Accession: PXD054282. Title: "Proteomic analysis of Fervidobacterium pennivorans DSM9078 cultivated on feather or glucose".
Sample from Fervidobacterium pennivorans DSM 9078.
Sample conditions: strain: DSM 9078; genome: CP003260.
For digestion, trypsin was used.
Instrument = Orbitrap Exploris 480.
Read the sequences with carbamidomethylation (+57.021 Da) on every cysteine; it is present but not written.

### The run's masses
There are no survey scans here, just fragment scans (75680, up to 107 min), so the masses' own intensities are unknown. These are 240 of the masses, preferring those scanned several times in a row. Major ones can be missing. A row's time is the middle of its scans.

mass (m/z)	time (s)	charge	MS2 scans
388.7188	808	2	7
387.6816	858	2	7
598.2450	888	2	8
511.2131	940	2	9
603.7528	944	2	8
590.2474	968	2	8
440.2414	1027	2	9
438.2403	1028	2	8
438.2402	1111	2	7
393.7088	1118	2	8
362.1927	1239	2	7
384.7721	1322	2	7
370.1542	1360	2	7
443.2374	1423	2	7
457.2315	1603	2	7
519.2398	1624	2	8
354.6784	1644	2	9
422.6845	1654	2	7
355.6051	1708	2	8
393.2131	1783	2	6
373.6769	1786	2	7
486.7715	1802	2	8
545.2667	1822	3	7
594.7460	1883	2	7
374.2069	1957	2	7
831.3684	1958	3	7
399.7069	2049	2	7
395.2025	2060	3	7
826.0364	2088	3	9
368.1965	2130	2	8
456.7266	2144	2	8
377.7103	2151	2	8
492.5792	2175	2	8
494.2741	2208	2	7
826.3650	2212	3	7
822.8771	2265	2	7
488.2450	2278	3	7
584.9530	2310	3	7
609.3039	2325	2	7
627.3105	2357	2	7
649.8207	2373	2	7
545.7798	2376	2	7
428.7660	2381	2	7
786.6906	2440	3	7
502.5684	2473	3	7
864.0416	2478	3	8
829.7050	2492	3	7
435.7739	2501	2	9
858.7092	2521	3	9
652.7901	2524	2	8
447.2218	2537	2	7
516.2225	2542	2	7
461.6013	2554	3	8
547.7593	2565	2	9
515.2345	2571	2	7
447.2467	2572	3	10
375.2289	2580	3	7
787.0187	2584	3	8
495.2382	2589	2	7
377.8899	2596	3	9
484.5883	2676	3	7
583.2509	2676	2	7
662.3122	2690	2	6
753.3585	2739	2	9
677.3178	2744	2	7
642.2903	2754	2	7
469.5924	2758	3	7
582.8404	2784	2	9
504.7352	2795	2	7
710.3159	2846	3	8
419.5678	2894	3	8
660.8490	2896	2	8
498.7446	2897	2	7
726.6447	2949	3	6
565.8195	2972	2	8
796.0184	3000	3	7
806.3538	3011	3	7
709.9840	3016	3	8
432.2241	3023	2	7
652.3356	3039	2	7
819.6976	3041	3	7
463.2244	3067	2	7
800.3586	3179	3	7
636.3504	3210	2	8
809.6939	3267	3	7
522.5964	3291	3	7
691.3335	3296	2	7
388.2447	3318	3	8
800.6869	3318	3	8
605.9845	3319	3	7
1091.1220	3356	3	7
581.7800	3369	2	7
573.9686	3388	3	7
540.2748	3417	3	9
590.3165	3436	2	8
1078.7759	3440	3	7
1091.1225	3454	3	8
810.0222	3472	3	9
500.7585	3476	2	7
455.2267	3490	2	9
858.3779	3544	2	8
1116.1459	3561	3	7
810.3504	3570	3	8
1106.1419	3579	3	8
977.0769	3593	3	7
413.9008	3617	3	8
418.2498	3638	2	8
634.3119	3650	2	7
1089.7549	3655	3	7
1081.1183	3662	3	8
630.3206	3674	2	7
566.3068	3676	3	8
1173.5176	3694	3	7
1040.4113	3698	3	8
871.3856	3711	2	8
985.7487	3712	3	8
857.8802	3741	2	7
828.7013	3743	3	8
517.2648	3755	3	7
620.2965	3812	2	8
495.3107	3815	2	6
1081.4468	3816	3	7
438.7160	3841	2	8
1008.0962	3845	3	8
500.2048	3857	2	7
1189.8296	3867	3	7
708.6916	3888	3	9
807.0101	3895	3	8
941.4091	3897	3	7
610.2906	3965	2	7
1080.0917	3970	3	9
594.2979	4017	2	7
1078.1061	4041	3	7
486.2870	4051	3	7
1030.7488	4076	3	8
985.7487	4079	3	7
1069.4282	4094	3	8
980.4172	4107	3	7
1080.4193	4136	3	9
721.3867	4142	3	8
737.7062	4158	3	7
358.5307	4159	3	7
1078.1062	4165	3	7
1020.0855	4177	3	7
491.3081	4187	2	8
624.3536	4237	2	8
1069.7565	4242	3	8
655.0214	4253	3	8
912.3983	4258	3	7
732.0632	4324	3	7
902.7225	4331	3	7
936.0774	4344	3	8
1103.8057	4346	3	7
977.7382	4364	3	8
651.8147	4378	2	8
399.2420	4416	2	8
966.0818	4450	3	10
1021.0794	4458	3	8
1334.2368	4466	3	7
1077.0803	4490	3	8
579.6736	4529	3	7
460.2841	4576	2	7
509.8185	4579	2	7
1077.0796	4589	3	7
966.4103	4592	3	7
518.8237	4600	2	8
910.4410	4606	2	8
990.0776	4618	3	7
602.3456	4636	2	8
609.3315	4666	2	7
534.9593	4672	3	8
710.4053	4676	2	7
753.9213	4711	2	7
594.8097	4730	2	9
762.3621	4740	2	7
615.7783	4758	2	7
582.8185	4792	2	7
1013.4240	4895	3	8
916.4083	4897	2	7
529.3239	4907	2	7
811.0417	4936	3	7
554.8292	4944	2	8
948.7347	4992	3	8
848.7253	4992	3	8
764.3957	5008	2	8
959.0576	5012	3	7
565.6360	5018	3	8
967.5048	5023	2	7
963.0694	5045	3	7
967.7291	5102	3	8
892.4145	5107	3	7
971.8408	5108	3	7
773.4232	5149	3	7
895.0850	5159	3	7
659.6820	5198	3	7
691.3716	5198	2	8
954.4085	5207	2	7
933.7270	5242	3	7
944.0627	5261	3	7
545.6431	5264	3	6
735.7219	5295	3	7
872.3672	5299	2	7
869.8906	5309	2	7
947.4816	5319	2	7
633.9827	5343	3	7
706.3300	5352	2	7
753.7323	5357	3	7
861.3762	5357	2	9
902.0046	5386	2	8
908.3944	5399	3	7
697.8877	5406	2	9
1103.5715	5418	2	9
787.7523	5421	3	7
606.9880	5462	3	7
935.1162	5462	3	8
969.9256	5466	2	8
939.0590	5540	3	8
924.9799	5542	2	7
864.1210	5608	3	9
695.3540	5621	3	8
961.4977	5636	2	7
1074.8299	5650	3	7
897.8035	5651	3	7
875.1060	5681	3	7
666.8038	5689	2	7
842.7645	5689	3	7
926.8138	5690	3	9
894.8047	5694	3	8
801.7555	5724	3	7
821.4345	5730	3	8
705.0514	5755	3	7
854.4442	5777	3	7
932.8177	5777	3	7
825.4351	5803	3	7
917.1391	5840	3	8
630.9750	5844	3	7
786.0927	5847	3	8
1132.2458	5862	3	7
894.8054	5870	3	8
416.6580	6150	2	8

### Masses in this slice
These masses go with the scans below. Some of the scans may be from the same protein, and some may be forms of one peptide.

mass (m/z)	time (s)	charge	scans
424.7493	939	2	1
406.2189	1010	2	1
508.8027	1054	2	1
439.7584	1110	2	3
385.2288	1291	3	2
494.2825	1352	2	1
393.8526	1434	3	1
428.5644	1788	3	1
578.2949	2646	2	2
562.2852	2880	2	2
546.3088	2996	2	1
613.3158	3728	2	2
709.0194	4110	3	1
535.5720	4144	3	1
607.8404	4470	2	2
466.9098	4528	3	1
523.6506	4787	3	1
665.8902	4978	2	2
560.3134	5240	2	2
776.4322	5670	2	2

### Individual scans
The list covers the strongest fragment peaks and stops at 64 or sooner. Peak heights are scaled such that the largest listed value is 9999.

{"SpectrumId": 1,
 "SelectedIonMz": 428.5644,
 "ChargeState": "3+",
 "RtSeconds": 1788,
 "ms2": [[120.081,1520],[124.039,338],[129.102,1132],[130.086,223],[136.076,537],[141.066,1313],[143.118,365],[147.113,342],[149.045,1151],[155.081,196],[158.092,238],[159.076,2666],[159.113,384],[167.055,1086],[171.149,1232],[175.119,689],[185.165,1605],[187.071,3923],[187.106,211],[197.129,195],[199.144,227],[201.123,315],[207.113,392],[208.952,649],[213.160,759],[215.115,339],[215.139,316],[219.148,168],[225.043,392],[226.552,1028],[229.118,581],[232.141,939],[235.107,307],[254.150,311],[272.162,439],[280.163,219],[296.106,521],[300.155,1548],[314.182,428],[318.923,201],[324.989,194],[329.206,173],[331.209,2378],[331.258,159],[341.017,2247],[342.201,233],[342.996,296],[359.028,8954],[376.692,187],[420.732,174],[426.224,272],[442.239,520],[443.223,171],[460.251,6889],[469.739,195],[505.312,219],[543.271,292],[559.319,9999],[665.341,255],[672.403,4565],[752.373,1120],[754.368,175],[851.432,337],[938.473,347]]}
Explained peaks:
F immonium	120.08
y1-18	129.10
y1-17	130.09
y1	147.11
a2	171.15
b2	199.14
y6^2	376.69
y7^2	426.22
y8^2	469.74
y4	505.31
y9^2	543.27
y5	665.34
y6	752.37
y7	851.43
y8	938.47
Sequences that fit:
  VVFSVSCTTRK 0.90
From: Guanylate kinase (gmk, H9UER8)

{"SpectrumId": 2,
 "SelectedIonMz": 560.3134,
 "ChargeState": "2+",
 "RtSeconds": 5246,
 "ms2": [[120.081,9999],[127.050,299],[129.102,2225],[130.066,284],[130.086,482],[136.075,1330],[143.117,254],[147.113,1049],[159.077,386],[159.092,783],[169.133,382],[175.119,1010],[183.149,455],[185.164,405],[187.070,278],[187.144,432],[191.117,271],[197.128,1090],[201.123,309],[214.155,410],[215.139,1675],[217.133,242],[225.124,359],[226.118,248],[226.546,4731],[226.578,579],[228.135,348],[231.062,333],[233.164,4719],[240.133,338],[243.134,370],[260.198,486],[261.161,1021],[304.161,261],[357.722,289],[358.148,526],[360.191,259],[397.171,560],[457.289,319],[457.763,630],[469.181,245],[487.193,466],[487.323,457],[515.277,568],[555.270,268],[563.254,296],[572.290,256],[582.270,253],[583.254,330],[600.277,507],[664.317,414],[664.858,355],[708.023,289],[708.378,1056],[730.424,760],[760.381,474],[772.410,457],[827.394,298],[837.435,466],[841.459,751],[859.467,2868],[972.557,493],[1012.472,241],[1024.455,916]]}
Explained peaks:
F immonium	120.08
y1-18	129.10
y1-17	130.09
y1	147.11
int. EG-28	159.08
W immonium	159.09
int. EG	187.07
int. LE-28	215.14
int. LE-18	225.12
int. NI	228.14
a2	233.16
int. LE	243.13
y2	260.20
b2	261.16
int. GWN	358.15
int. EGWN	487.19
y4	487.32
y6	730.42
y7-18	841.46
y7	859.47
y8	972.56
Sequences that fit:
  FLEGWNILK 0.99
From: Methionine--tRNA ligase (metG, H9UC66)

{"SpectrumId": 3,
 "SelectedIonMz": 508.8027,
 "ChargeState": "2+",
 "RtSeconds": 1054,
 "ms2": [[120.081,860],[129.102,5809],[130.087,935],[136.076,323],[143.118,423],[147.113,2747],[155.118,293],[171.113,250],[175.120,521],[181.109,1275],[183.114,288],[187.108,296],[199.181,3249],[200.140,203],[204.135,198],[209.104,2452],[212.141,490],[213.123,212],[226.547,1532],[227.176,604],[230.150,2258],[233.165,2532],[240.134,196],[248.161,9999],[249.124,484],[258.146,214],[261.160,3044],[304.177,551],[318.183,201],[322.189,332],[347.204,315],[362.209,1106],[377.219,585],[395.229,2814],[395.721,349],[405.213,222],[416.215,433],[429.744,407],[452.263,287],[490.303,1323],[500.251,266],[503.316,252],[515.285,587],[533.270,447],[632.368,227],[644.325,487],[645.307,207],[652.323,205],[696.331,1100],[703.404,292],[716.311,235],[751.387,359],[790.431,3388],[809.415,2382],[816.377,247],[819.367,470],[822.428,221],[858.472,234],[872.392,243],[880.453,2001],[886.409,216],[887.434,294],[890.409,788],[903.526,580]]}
Explained peaks:
y1-18	129.10
y1-17	130.09
y1	147.11
a2	199.18
b2	227.18
y2-18	258.15
y7^2	395.72
y8^2	452.26
y4	503.32
y5	632.37
y6	703.40
y7	790.43
y8	903.53
Sequences that fit:
  IISAEKVEK 0.50
  ILSAEKVEK 0.50
The I/L forms fit the peaks equally well.
From: Methionine--tRNA ligase (metG, H9UC66)
Further peaks fit a co-eluting peptide: HALYGEATR (2+), giving y1 175.12, b2 209.10, b3 322.19, y3 347.20, y5 533.27, y6 696.33, y7 809.42, y8 880.45

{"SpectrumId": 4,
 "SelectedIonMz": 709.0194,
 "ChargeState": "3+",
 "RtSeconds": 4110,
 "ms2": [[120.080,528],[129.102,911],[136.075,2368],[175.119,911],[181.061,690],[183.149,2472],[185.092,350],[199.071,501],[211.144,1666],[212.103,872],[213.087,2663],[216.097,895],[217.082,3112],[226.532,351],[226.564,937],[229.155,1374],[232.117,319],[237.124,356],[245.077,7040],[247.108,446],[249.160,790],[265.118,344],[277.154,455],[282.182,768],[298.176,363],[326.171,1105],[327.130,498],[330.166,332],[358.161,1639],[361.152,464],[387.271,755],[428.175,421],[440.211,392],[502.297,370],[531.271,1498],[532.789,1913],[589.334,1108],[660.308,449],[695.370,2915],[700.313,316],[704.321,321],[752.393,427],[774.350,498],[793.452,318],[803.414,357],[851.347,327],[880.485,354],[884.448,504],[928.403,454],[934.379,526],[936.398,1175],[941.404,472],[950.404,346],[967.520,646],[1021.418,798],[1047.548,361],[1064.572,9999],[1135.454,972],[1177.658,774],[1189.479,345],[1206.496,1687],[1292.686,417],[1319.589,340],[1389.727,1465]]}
Explained peaks: none made
Sequences that fit: none found

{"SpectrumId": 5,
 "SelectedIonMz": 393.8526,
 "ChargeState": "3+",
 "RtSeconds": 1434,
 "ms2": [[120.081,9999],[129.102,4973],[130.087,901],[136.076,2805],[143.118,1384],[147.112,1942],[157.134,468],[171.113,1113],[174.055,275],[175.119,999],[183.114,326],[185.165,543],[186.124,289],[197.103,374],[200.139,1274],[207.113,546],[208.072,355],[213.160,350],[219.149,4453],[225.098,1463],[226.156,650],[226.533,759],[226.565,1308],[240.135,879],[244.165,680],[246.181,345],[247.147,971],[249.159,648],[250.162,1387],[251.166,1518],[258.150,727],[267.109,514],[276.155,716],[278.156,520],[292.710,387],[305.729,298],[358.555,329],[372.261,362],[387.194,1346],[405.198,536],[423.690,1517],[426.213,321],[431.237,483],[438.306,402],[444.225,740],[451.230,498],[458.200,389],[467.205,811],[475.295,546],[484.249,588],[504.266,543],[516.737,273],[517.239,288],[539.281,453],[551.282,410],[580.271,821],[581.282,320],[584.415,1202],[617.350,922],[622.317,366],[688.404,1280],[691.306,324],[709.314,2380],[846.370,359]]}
Explained peaks:
F immonium	120.08
y1	175.12
a2	219.15
b2	247.15
y6^2	423.69
y3	451.23
y7-18^2	458.20
y7^2	467.21
y8^2	516.74
y8^2 13C	517.24
y4	580.27
y5-18	691.31
y5	709.31
y6	846.37
Sequences that fit:
  FVSHEEFER 0.99
From: Guanylate kinase (gmk, H9UER8)

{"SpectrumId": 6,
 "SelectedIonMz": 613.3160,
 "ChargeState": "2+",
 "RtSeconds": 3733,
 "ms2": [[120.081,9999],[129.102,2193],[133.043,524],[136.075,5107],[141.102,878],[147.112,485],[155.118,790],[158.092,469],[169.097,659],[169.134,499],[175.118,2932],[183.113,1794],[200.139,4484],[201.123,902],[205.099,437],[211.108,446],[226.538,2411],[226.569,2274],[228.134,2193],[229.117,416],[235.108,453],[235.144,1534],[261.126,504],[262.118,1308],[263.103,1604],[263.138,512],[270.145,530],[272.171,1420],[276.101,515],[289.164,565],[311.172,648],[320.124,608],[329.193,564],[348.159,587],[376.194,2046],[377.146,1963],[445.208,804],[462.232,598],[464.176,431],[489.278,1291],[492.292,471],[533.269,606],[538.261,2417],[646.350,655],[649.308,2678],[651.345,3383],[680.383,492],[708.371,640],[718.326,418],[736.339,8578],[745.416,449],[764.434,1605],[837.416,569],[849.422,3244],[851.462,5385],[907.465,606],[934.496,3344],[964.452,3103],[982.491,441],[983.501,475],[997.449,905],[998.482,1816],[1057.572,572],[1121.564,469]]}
Explained peaks:
Y immonium	136.08
y1-17	158.09
y1	175.12
a2	200.14
b2-17	211.11
b2	228.13
b3-64	311.17
int. LM[Oxidation]S	348.16
y4	538.26
y5	651.35
y6	764.43
y7	851.46
y8-64	934.50
Sequences that fit:
  NLM[Oxidation]SIIYAER 0.99
From: Guanylate kinase (gmk, H9UER8)

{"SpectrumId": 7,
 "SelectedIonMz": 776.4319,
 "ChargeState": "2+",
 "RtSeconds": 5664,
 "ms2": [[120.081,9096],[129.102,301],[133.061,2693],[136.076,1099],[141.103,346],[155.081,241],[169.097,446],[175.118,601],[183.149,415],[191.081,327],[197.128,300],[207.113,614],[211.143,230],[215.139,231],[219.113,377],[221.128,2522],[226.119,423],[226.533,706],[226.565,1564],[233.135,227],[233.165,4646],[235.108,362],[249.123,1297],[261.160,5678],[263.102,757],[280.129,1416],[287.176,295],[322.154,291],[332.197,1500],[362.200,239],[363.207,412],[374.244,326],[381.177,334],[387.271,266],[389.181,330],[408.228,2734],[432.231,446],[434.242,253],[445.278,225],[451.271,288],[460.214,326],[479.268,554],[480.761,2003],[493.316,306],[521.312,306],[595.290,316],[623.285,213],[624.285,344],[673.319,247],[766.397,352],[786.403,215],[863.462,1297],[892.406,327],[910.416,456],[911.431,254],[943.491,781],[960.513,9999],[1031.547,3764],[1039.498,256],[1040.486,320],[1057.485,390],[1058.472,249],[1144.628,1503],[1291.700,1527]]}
Explained peaks:
F immonium	120.08
Y immonium	136.08
int. AP-28	141.10
int. AP	169.10
y1	175.12
a2	233.17
b2	261.16
int. FIA	332.20
int. IFI	374.24
y3	387.27
b3	408.23
y7^2	432.23
int. IFIA	445.28
y8^2	480.76
a4	493.32
b4	521.31
int. PPSYEV	673.32
y6	766.40
y7	863.46
y8-17	943.49
y8	960.51
y9	1031.55
y10	1144.63
y11	1291.70
Sequences that fit:
  FIFIAPPSYEVLR 0.99
From: Guanylate kinase (gmk, H9UER8)

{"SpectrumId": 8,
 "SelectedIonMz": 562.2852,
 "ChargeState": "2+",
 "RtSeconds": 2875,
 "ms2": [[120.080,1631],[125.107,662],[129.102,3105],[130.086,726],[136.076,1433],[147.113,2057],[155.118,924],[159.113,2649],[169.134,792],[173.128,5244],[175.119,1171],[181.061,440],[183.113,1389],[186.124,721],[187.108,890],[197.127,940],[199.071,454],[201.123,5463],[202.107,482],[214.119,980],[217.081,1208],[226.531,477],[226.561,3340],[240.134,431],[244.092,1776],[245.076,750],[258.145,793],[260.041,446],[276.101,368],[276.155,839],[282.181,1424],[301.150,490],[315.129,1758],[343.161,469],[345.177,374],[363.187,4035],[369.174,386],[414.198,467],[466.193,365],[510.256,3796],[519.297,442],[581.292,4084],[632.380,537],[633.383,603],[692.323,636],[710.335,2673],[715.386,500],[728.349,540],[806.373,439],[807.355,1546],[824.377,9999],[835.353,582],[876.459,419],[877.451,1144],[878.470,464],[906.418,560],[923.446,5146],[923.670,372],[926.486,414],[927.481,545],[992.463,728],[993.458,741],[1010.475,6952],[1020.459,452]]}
Explained peaks:
F immonium	120.08
y1-18	129.10
y1-17	130.09
y1	147.11
int. SV-28	159.11
a2	173.13
b2-18	183.11
int. VN-28	186.12
int. SV	187.11
int. SE-18	199.07
b2	201.12
int. VN	214.12
int. SE	217.08
int. NE	244.09
y2-18	258.15
y2	276.16
b3-18	282.18
int. SVN	301.15
int. NEA	315.13
int. VNE	343.16
y3-18	345.18
y3	363.19
int. VNEA	414.20
y4	510.26
y5	581.29
y6-18	692.32
y6	710.34
y7-18	806.37
y7-17	807.36
y7	824.38
y8-17	906.42
y8	923.45
y9-18	992.46
y9-17	993.46
y9	1010.48
Sequences that fit:
  LSVNEAFSEK 0.99
From: Methionine--tRNA ligase (metG, H9UC66)

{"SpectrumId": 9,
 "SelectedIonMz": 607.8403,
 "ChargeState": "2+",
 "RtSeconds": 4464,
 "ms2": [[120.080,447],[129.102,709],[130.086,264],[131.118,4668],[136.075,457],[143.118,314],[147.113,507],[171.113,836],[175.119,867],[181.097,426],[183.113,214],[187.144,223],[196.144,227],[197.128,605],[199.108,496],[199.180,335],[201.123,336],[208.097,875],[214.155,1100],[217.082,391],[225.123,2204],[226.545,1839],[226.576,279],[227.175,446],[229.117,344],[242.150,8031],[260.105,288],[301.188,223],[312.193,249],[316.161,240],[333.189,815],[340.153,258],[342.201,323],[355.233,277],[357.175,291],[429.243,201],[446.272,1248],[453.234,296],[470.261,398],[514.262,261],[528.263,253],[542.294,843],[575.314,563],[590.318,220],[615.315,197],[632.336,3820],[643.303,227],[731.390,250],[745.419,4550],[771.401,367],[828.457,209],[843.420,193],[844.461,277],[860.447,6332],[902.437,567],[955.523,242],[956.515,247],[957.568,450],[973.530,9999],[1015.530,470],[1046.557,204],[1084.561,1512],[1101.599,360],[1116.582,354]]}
Explained peaks:
int. LG-28	143.12
int. LG	171.11
y1	175.12
int. ID-28	201.12
a2	214.16
b2-17	225.12
int. ID	229.12
b2	242.15
y3-17	316.16
y3	333.19
int. IDL	342.20
b3	355.23
int. QID	357.18
y4-17	429.24
y4	446.27
b4-17	453.23
b4	470.26
y10-18^2	542.29
y5	575.31
y6-17	615.32
y6	632.34
y7	745.42
y8-17	843.42
y8	860.45
y9-18	955.52
y9	973.53
y10-17	1084.56
y10	1101.60
Sequences that fit:
  LQIDLGELGTR 0.99
From: Methionine--tRNA ligase (metG, H9UC66)

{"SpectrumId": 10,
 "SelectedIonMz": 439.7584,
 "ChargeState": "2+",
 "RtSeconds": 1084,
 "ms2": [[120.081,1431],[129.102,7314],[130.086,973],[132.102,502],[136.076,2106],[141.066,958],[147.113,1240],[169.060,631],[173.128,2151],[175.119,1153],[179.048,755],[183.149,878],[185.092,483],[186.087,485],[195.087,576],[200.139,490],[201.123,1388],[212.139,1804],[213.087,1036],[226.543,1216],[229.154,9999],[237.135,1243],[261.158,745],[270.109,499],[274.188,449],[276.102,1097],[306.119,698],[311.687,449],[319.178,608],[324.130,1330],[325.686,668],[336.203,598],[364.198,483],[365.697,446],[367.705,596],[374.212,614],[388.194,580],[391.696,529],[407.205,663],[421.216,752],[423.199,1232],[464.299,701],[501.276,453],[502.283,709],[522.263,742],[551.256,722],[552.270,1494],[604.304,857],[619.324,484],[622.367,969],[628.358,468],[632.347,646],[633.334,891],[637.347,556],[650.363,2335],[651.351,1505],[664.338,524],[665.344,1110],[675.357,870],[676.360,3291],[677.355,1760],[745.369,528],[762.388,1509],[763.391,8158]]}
Explained peaks:
y1	132.10
y2	229.15
int. HGE-18	306.12
int. HGE	324.13
b6^2	325.69
int. VVH	336.20
b7-17^2	365.70
b7^2	374.21
int. VHGE	423.20
b4	464.30
a6	622.37
b6-18	632.35
b6-17	633.33
b6	650.36
y6	651.35
Sequences that fit:
  KVVHGEPL 0.98
From: Methionine--tRNA ligase (metG, H9UC66)

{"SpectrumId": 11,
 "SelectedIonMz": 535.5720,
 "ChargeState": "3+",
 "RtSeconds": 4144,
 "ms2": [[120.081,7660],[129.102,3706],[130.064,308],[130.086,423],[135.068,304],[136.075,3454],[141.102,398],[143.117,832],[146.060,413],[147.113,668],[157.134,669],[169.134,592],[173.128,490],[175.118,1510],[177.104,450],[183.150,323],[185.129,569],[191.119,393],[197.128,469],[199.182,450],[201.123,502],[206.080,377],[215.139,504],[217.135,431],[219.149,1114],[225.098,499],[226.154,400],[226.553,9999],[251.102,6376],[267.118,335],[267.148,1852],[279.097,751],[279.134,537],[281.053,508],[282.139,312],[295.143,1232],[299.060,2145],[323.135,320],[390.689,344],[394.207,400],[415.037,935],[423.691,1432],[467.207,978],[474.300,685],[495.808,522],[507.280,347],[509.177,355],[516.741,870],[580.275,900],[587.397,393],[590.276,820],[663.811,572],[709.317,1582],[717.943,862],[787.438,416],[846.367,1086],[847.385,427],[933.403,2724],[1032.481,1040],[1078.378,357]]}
Compared with scan 5, this peptide measures about 425.16 Da heavier. The peaks in common include scan 5's y1, y4, y5, y6, y6^2, y7^2 and y8^2.
Explained peaks:
F immonium	120.08
Y immonium	136.08
y1	175.12
int. SH	225.10
a2	251.10
int. FF-28	267.15
b2	279.10
int. FF	295.14
y6^2	423.69
y7^2	467.21
y8^2	516.74
y4	580.28
y9^2	590.28
y10^2	663.81
y5	709.32
y6	846.37
y7	933.40
y8	1032.48
Sequences that fit:
  DYFFVSHEEFER 0.99
From: Guanylate kinase (gmk, H9UER8)

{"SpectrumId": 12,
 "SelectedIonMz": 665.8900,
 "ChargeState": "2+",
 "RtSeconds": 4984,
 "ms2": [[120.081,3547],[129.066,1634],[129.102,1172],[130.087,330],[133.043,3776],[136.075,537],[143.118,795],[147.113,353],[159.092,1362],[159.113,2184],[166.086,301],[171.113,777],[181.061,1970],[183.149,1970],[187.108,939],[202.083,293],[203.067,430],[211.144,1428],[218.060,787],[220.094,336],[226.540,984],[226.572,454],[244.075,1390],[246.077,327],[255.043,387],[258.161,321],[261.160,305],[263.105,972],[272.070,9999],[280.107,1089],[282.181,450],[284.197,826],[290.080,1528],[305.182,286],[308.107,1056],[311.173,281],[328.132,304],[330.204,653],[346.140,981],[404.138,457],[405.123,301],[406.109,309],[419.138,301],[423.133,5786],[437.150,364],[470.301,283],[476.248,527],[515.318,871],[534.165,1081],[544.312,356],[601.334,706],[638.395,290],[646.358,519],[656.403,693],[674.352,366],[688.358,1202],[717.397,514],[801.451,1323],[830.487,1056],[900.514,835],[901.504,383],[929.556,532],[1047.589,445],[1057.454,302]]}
Explained peaks:
F immonium	120.08
y1-18	129.10
y1-17	130.09
a2	143.12
y1	147.11
b2	171.11
y2-17	187.11
b3	284.20
y6	544.31
y7	601.33
y8	688.36
y9	801.45
y10	900.51
y11	1047.59
Sequences that fit:
  GILFVISGPSGVGK 0.99
From: Guanylate kinase (gmk, H9UER8)

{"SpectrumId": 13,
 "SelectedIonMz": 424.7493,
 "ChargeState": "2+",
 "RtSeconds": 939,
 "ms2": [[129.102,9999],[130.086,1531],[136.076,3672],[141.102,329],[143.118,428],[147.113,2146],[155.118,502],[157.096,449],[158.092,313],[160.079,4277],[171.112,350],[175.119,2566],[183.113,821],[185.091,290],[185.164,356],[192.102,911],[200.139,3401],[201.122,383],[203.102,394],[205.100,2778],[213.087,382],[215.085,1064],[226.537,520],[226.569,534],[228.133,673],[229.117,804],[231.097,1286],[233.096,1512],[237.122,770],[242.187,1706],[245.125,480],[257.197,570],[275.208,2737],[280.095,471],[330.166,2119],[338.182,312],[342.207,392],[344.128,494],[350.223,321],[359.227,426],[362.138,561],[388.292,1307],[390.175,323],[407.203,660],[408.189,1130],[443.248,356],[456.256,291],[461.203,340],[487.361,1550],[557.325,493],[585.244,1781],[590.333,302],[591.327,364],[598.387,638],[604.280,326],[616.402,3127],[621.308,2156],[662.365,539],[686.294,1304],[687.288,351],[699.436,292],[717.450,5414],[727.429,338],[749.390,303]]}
Explained peaks:
y1-18	129.10
y1-17	130.09
y1	147.11
a2	205.10
b2-18	215.09
b2	233.10
y2-18	257.20
y2	275.21
int. TEV	330.17
b3-18	344.13
y6-18^2	350.22
y6^2	359.23
b3	362.14
y3	388.29
int. TEVI	443.25
b4	461.20
y4	487.36
y5-18	598.39
y5	616.40
y6-18	699.44
y6	717.45
Sequences that fit:
  MTEVIKK 0.99
From: CRISPR type III-B/RAMP module-associated protein Cmr5 (Ferpe_1533, H9UDK8)

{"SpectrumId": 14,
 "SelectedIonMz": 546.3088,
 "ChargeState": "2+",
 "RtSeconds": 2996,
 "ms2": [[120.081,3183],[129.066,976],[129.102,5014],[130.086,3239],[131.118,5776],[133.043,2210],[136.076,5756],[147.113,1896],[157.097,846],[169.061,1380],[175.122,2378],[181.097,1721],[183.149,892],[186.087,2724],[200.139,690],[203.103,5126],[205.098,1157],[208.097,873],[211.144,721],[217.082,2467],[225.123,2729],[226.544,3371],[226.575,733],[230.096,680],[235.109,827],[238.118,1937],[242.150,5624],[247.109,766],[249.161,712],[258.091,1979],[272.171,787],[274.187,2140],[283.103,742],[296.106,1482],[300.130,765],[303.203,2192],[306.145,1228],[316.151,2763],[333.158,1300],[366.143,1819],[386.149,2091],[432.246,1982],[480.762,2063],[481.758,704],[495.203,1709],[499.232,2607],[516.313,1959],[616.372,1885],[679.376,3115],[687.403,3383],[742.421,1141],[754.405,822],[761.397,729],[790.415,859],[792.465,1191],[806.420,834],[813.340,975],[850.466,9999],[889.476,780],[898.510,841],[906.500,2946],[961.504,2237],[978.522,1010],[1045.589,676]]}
Explained peaks:
y1-18	129.10
y1-17	130.09
Y immonium	136.08
y1	147.11
b2-17	225.12
b2	242.15
y3	303.20
int. YAA	306.15
y4	432.25
y9-18^2	480.76
y6	616.37
y7	687.40
y8	850.47
y9-17	961.50
y9	978.52
Sequences that fit:
  IQYAALEGVK 0.99
From: CRISPR type III-B/RAMP module-associated protein Cmr5 (Ferpe_1533, H9UDK8)
Further peaks fit a co-eluting peptide: GQNLYIEVR (2+), giving b2 186.09, y2 274.19, b3 300.13, y4 516.31, y5 679.38, y6 792.47, y7 906.50

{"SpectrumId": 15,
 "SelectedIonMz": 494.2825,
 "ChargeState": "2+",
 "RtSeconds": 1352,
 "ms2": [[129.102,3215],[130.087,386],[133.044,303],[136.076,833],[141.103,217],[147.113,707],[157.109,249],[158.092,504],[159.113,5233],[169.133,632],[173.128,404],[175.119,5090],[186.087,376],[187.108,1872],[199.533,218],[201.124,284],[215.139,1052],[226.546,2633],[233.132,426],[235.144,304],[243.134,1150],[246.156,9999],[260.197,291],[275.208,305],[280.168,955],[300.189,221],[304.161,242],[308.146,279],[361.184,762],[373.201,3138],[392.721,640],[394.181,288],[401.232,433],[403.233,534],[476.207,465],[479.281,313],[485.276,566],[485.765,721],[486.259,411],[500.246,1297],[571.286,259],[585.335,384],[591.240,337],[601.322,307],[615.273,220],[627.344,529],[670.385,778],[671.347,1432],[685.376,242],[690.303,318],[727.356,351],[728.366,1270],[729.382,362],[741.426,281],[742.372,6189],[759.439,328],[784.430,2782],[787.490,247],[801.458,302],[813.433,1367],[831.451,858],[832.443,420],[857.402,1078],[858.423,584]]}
Explained peaks:
y1-18	157.11
y1-17	158.09
a2	159.11
y1	175.12
b2	187.11
y4^2	280.17
b3	300.19
y2	304.16
y6-17^2	392.72
y6^2	401.23
y3	403.23
precursor-18^2	485.28
precursor-17^2	485.77
b5	585.34
y5-17	671.35
y6-17	784.43
y6	801.46
Sequences that fit:
  SVLERVER 0.99
From: Guanylate kinase (gmk, H9UER8)

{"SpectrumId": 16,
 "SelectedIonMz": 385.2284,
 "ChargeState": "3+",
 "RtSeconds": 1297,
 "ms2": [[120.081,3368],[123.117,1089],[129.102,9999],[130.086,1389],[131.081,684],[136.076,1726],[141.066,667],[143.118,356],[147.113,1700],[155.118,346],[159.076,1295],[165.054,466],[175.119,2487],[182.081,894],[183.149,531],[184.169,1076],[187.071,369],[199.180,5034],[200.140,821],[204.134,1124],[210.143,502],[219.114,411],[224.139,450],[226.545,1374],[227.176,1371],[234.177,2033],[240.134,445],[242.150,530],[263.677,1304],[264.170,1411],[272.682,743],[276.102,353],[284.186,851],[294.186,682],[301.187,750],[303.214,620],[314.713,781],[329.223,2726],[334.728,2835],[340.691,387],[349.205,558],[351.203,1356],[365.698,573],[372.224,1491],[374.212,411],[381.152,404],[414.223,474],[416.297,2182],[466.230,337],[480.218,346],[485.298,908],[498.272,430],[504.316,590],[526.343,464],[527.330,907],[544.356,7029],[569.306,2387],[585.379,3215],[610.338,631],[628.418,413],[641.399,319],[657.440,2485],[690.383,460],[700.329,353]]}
Explained peaks:
F immonium	120.08
y1-18	129.10
y1-17	130.09
y1	147.11
b3-18^2	155.12
y3^2	204.13
b4-17^2	224.14
y2	294.19
b7-17^2	365.70
b7^2	374.21
y7^2	414.22
y4	504.32
y6	690.38
Sequences that fit:
  KVVHGEPLFK 0.90
From: Methionine--tRNA ligase (metG, H9UC66)

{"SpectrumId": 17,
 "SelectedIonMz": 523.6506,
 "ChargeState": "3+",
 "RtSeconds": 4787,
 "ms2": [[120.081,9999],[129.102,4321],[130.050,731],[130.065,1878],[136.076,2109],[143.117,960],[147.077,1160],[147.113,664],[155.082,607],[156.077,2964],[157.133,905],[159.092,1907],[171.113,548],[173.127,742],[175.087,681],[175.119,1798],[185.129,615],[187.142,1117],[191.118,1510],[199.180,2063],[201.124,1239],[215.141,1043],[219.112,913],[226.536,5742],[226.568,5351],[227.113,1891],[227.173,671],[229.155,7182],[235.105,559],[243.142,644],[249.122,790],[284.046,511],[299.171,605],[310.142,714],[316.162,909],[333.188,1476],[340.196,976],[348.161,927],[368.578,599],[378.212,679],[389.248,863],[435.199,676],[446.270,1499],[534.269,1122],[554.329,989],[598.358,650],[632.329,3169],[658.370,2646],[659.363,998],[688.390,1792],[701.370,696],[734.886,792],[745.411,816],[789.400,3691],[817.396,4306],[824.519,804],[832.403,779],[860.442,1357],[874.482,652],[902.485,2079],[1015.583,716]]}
Compared with scan 9, this peptide measures about 354.26 Da heavier. The peaks in common include scan 9's y1, y3, y4, y6, y7 and y8. Moved by the same mass: that scan's b4 to 824.52 (b7 here).
Explained peaks:
y1	175.12
a2	199.18
b2	227.17
y3-17	316.16
y3	333.19
y4	446.27
y6	632.33
y7	745.41
b7	824.52
y8	860.44
Sequences that fit:
  LIKLQIDLGELGTR 0.90
From: Methionine--tRNA ligase (metG, H9UC66)

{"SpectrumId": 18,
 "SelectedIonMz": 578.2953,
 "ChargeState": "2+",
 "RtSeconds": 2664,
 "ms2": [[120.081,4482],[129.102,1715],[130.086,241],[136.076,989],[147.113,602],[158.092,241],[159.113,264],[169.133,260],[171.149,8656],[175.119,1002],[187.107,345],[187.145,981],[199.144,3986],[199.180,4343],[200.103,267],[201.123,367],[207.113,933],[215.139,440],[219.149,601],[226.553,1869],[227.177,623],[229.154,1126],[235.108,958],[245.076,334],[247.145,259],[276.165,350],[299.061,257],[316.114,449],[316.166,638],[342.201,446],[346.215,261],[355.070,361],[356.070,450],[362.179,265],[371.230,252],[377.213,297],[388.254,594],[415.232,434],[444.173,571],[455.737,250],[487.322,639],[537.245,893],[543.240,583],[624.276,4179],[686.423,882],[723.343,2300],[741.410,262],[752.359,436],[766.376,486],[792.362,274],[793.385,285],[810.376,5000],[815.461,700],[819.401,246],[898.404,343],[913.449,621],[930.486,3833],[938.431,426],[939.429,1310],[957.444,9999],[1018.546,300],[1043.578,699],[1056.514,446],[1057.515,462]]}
Against scan 1, the neutral mass is about 128.10 Da lighter. Recurring here: that scan's b2. Moved by the same mass, divided by the ion's charge: that scan's y4 to 377.21 (y3 here), y5 to 537.25 (y4 here), y6 to 624.28 (y5 here), y7 to 723.34 (y6 here), y7^2 to 362.18 (y6^2 here).
Explained peaks:
F immonium	120.08
y1-17	158.09
int. SV-28	159.11
a2	171.15
y1	175.12
int. SV	187.11
b2	199.14
int. FS-28	207.11
int. VF-28	219.15
int. FS	235.11
int. VF	247.15
y2	276.17
b3	346.22
y6^2	362.18
y3	377.21
b4-18	415.23
y4	537.25
y5	624.28
y6	723.34
y7-18	792.36
y7	810.38
y8-18	939.43
y8	957.44
y9	1056.51
y9 13C	1057.52
Sequences that fit:
  VVFSVSCTTR 0.99
From: Guanylate kinase (gmk, H9UER8)
Further peaks fit a co-eluting peptide: IIDEAQVQIK (2+), giving y1 147.11, b2 227.18, b3 342.20, y3 388.25, y4 487.32, y6 686.42, y7 815.46, y8 930.49, y9 1043.58

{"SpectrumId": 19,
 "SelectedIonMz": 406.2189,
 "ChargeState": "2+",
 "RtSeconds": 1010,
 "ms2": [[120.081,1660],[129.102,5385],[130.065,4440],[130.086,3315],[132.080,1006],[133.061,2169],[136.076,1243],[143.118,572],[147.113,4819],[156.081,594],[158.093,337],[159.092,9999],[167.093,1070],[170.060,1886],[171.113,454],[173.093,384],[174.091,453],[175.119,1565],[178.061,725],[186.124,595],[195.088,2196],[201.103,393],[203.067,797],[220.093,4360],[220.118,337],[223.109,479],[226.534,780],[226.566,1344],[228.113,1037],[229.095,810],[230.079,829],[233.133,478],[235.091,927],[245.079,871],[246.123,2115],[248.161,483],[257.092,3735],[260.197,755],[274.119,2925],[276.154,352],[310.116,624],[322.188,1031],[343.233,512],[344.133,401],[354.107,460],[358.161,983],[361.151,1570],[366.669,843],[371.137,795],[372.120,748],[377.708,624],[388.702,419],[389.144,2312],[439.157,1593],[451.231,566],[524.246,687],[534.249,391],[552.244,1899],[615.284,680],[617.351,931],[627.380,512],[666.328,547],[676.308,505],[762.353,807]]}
Explained peaks:
y1-18	129.10
y1-17	130.09
y1	147.11
a2	167.09
b2	195.09
y2	260.20
b3	310.12
int. DEL	358.16
y6^2	377.71
b4	439.16
a5	524.25
b5	552.24
y5	617.35
Sequences that fit:
  GHDELIK 0.98
From: CRISPR type III-B/RAMP module-associated protein Cmr5 (Ferpe_1533, H9UDK8)

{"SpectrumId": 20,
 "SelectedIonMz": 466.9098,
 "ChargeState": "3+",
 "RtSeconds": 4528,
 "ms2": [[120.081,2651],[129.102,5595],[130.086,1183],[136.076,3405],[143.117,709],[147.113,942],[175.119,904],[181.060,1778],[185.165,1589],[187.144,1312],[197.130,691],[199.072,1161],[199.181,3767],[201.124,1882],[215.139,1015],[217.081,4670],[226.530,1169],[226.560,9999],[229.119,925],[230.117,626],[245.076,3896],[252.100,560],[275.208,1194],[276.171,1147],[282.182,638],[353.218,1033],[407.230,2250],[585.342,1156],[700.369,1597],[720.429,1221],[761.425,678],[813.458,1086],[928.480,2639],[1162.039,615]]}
Explained peaks:
F immonium	120.08
y1-18	129.10
y1-17	130.09
Y immonium	136.08
y1	147.11
int. ID-28	201.12
a2	217.08
int. ID	229.12
b2	245.08
y2	275.21
int. FK	276.17
y6^2	407.23
y4	585.34
y5	700.37
y6	813.46
y7	928.48
Sequences that fit:
  DELIDIDYFKK 0.99
From: Methionine--tRNA ligase (metG, H9UC66)

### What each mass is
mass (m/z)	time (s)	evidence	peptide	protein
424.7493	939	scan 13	MTEVIKK	CRISPR type III-B/RAMP module-associated protein Cmr5 (H9UDK8)
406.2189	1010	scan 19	GHDELIK	CRISPR type III-B/RAMP module-associated protein Cmr5 (H9UDK8)
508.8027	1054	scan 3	IISAEKVEK (I or L uncertain)	metG
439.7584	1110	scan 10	KVVHGEPL	metG
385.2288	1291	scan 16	KVVHGEPLFK	metG
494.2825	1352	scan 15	SVLERVER	gmk
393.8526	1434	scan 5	FVSHEEFER	gmk
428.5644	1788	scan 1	VVFSVSCTTRK	gmk
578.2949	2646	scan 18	VVFSVSCTTR	gmk
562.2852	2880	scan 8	LSVNEAFSEK	metG
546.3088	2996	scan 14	IQYAALEGVK	CRISPR type III-B/RAMP module-associated protein Cmr5 (H9UDK8)
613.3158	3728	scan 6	NLM[Oxidation]SIIYAER	gmk
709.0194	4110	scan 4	unknown	-
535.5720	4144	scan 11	DYFFVSHEEFER	gmk
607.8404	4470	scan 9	LQIDLGELGTR	metG
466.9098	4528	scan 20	DELIDIDYFKK	metG
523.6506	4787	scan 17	LIKLQIDLGELGTR	metG
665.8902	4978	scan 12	GILFVISGPSGVGK	gmk
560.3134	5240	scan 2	FLEGWNILK	metG
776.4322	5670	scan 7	FIFIAPPSYEVLR	gmk

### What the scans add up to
- Scans 1, 5, 6, 7, 11, 12, 15 and 18: 8 peptides of Guanylate kinase (gmk, H9UER8). These scans cover residues 16-29, 35-53, 63-74, 130-142 and 188-197 of its 217 residues.
- Scans 2, 3, 8, 9, 10, 16, 17 and 20: 8 peptides of Methionine--tRNA ligase (metG, H9UC66). These scans cover residues 475-493, 496-505, 545-555, 563-571 and 575-588 of its 653 residues.
- Scans 13, 14 and 19: 3 peptides of CRISPR type III-B/RAMP module-associated protein Cmr5 (Ferpe_1533, H9UDK8). These scans cover residues 1-7, 54-60 and 93-102 of its 126 residues.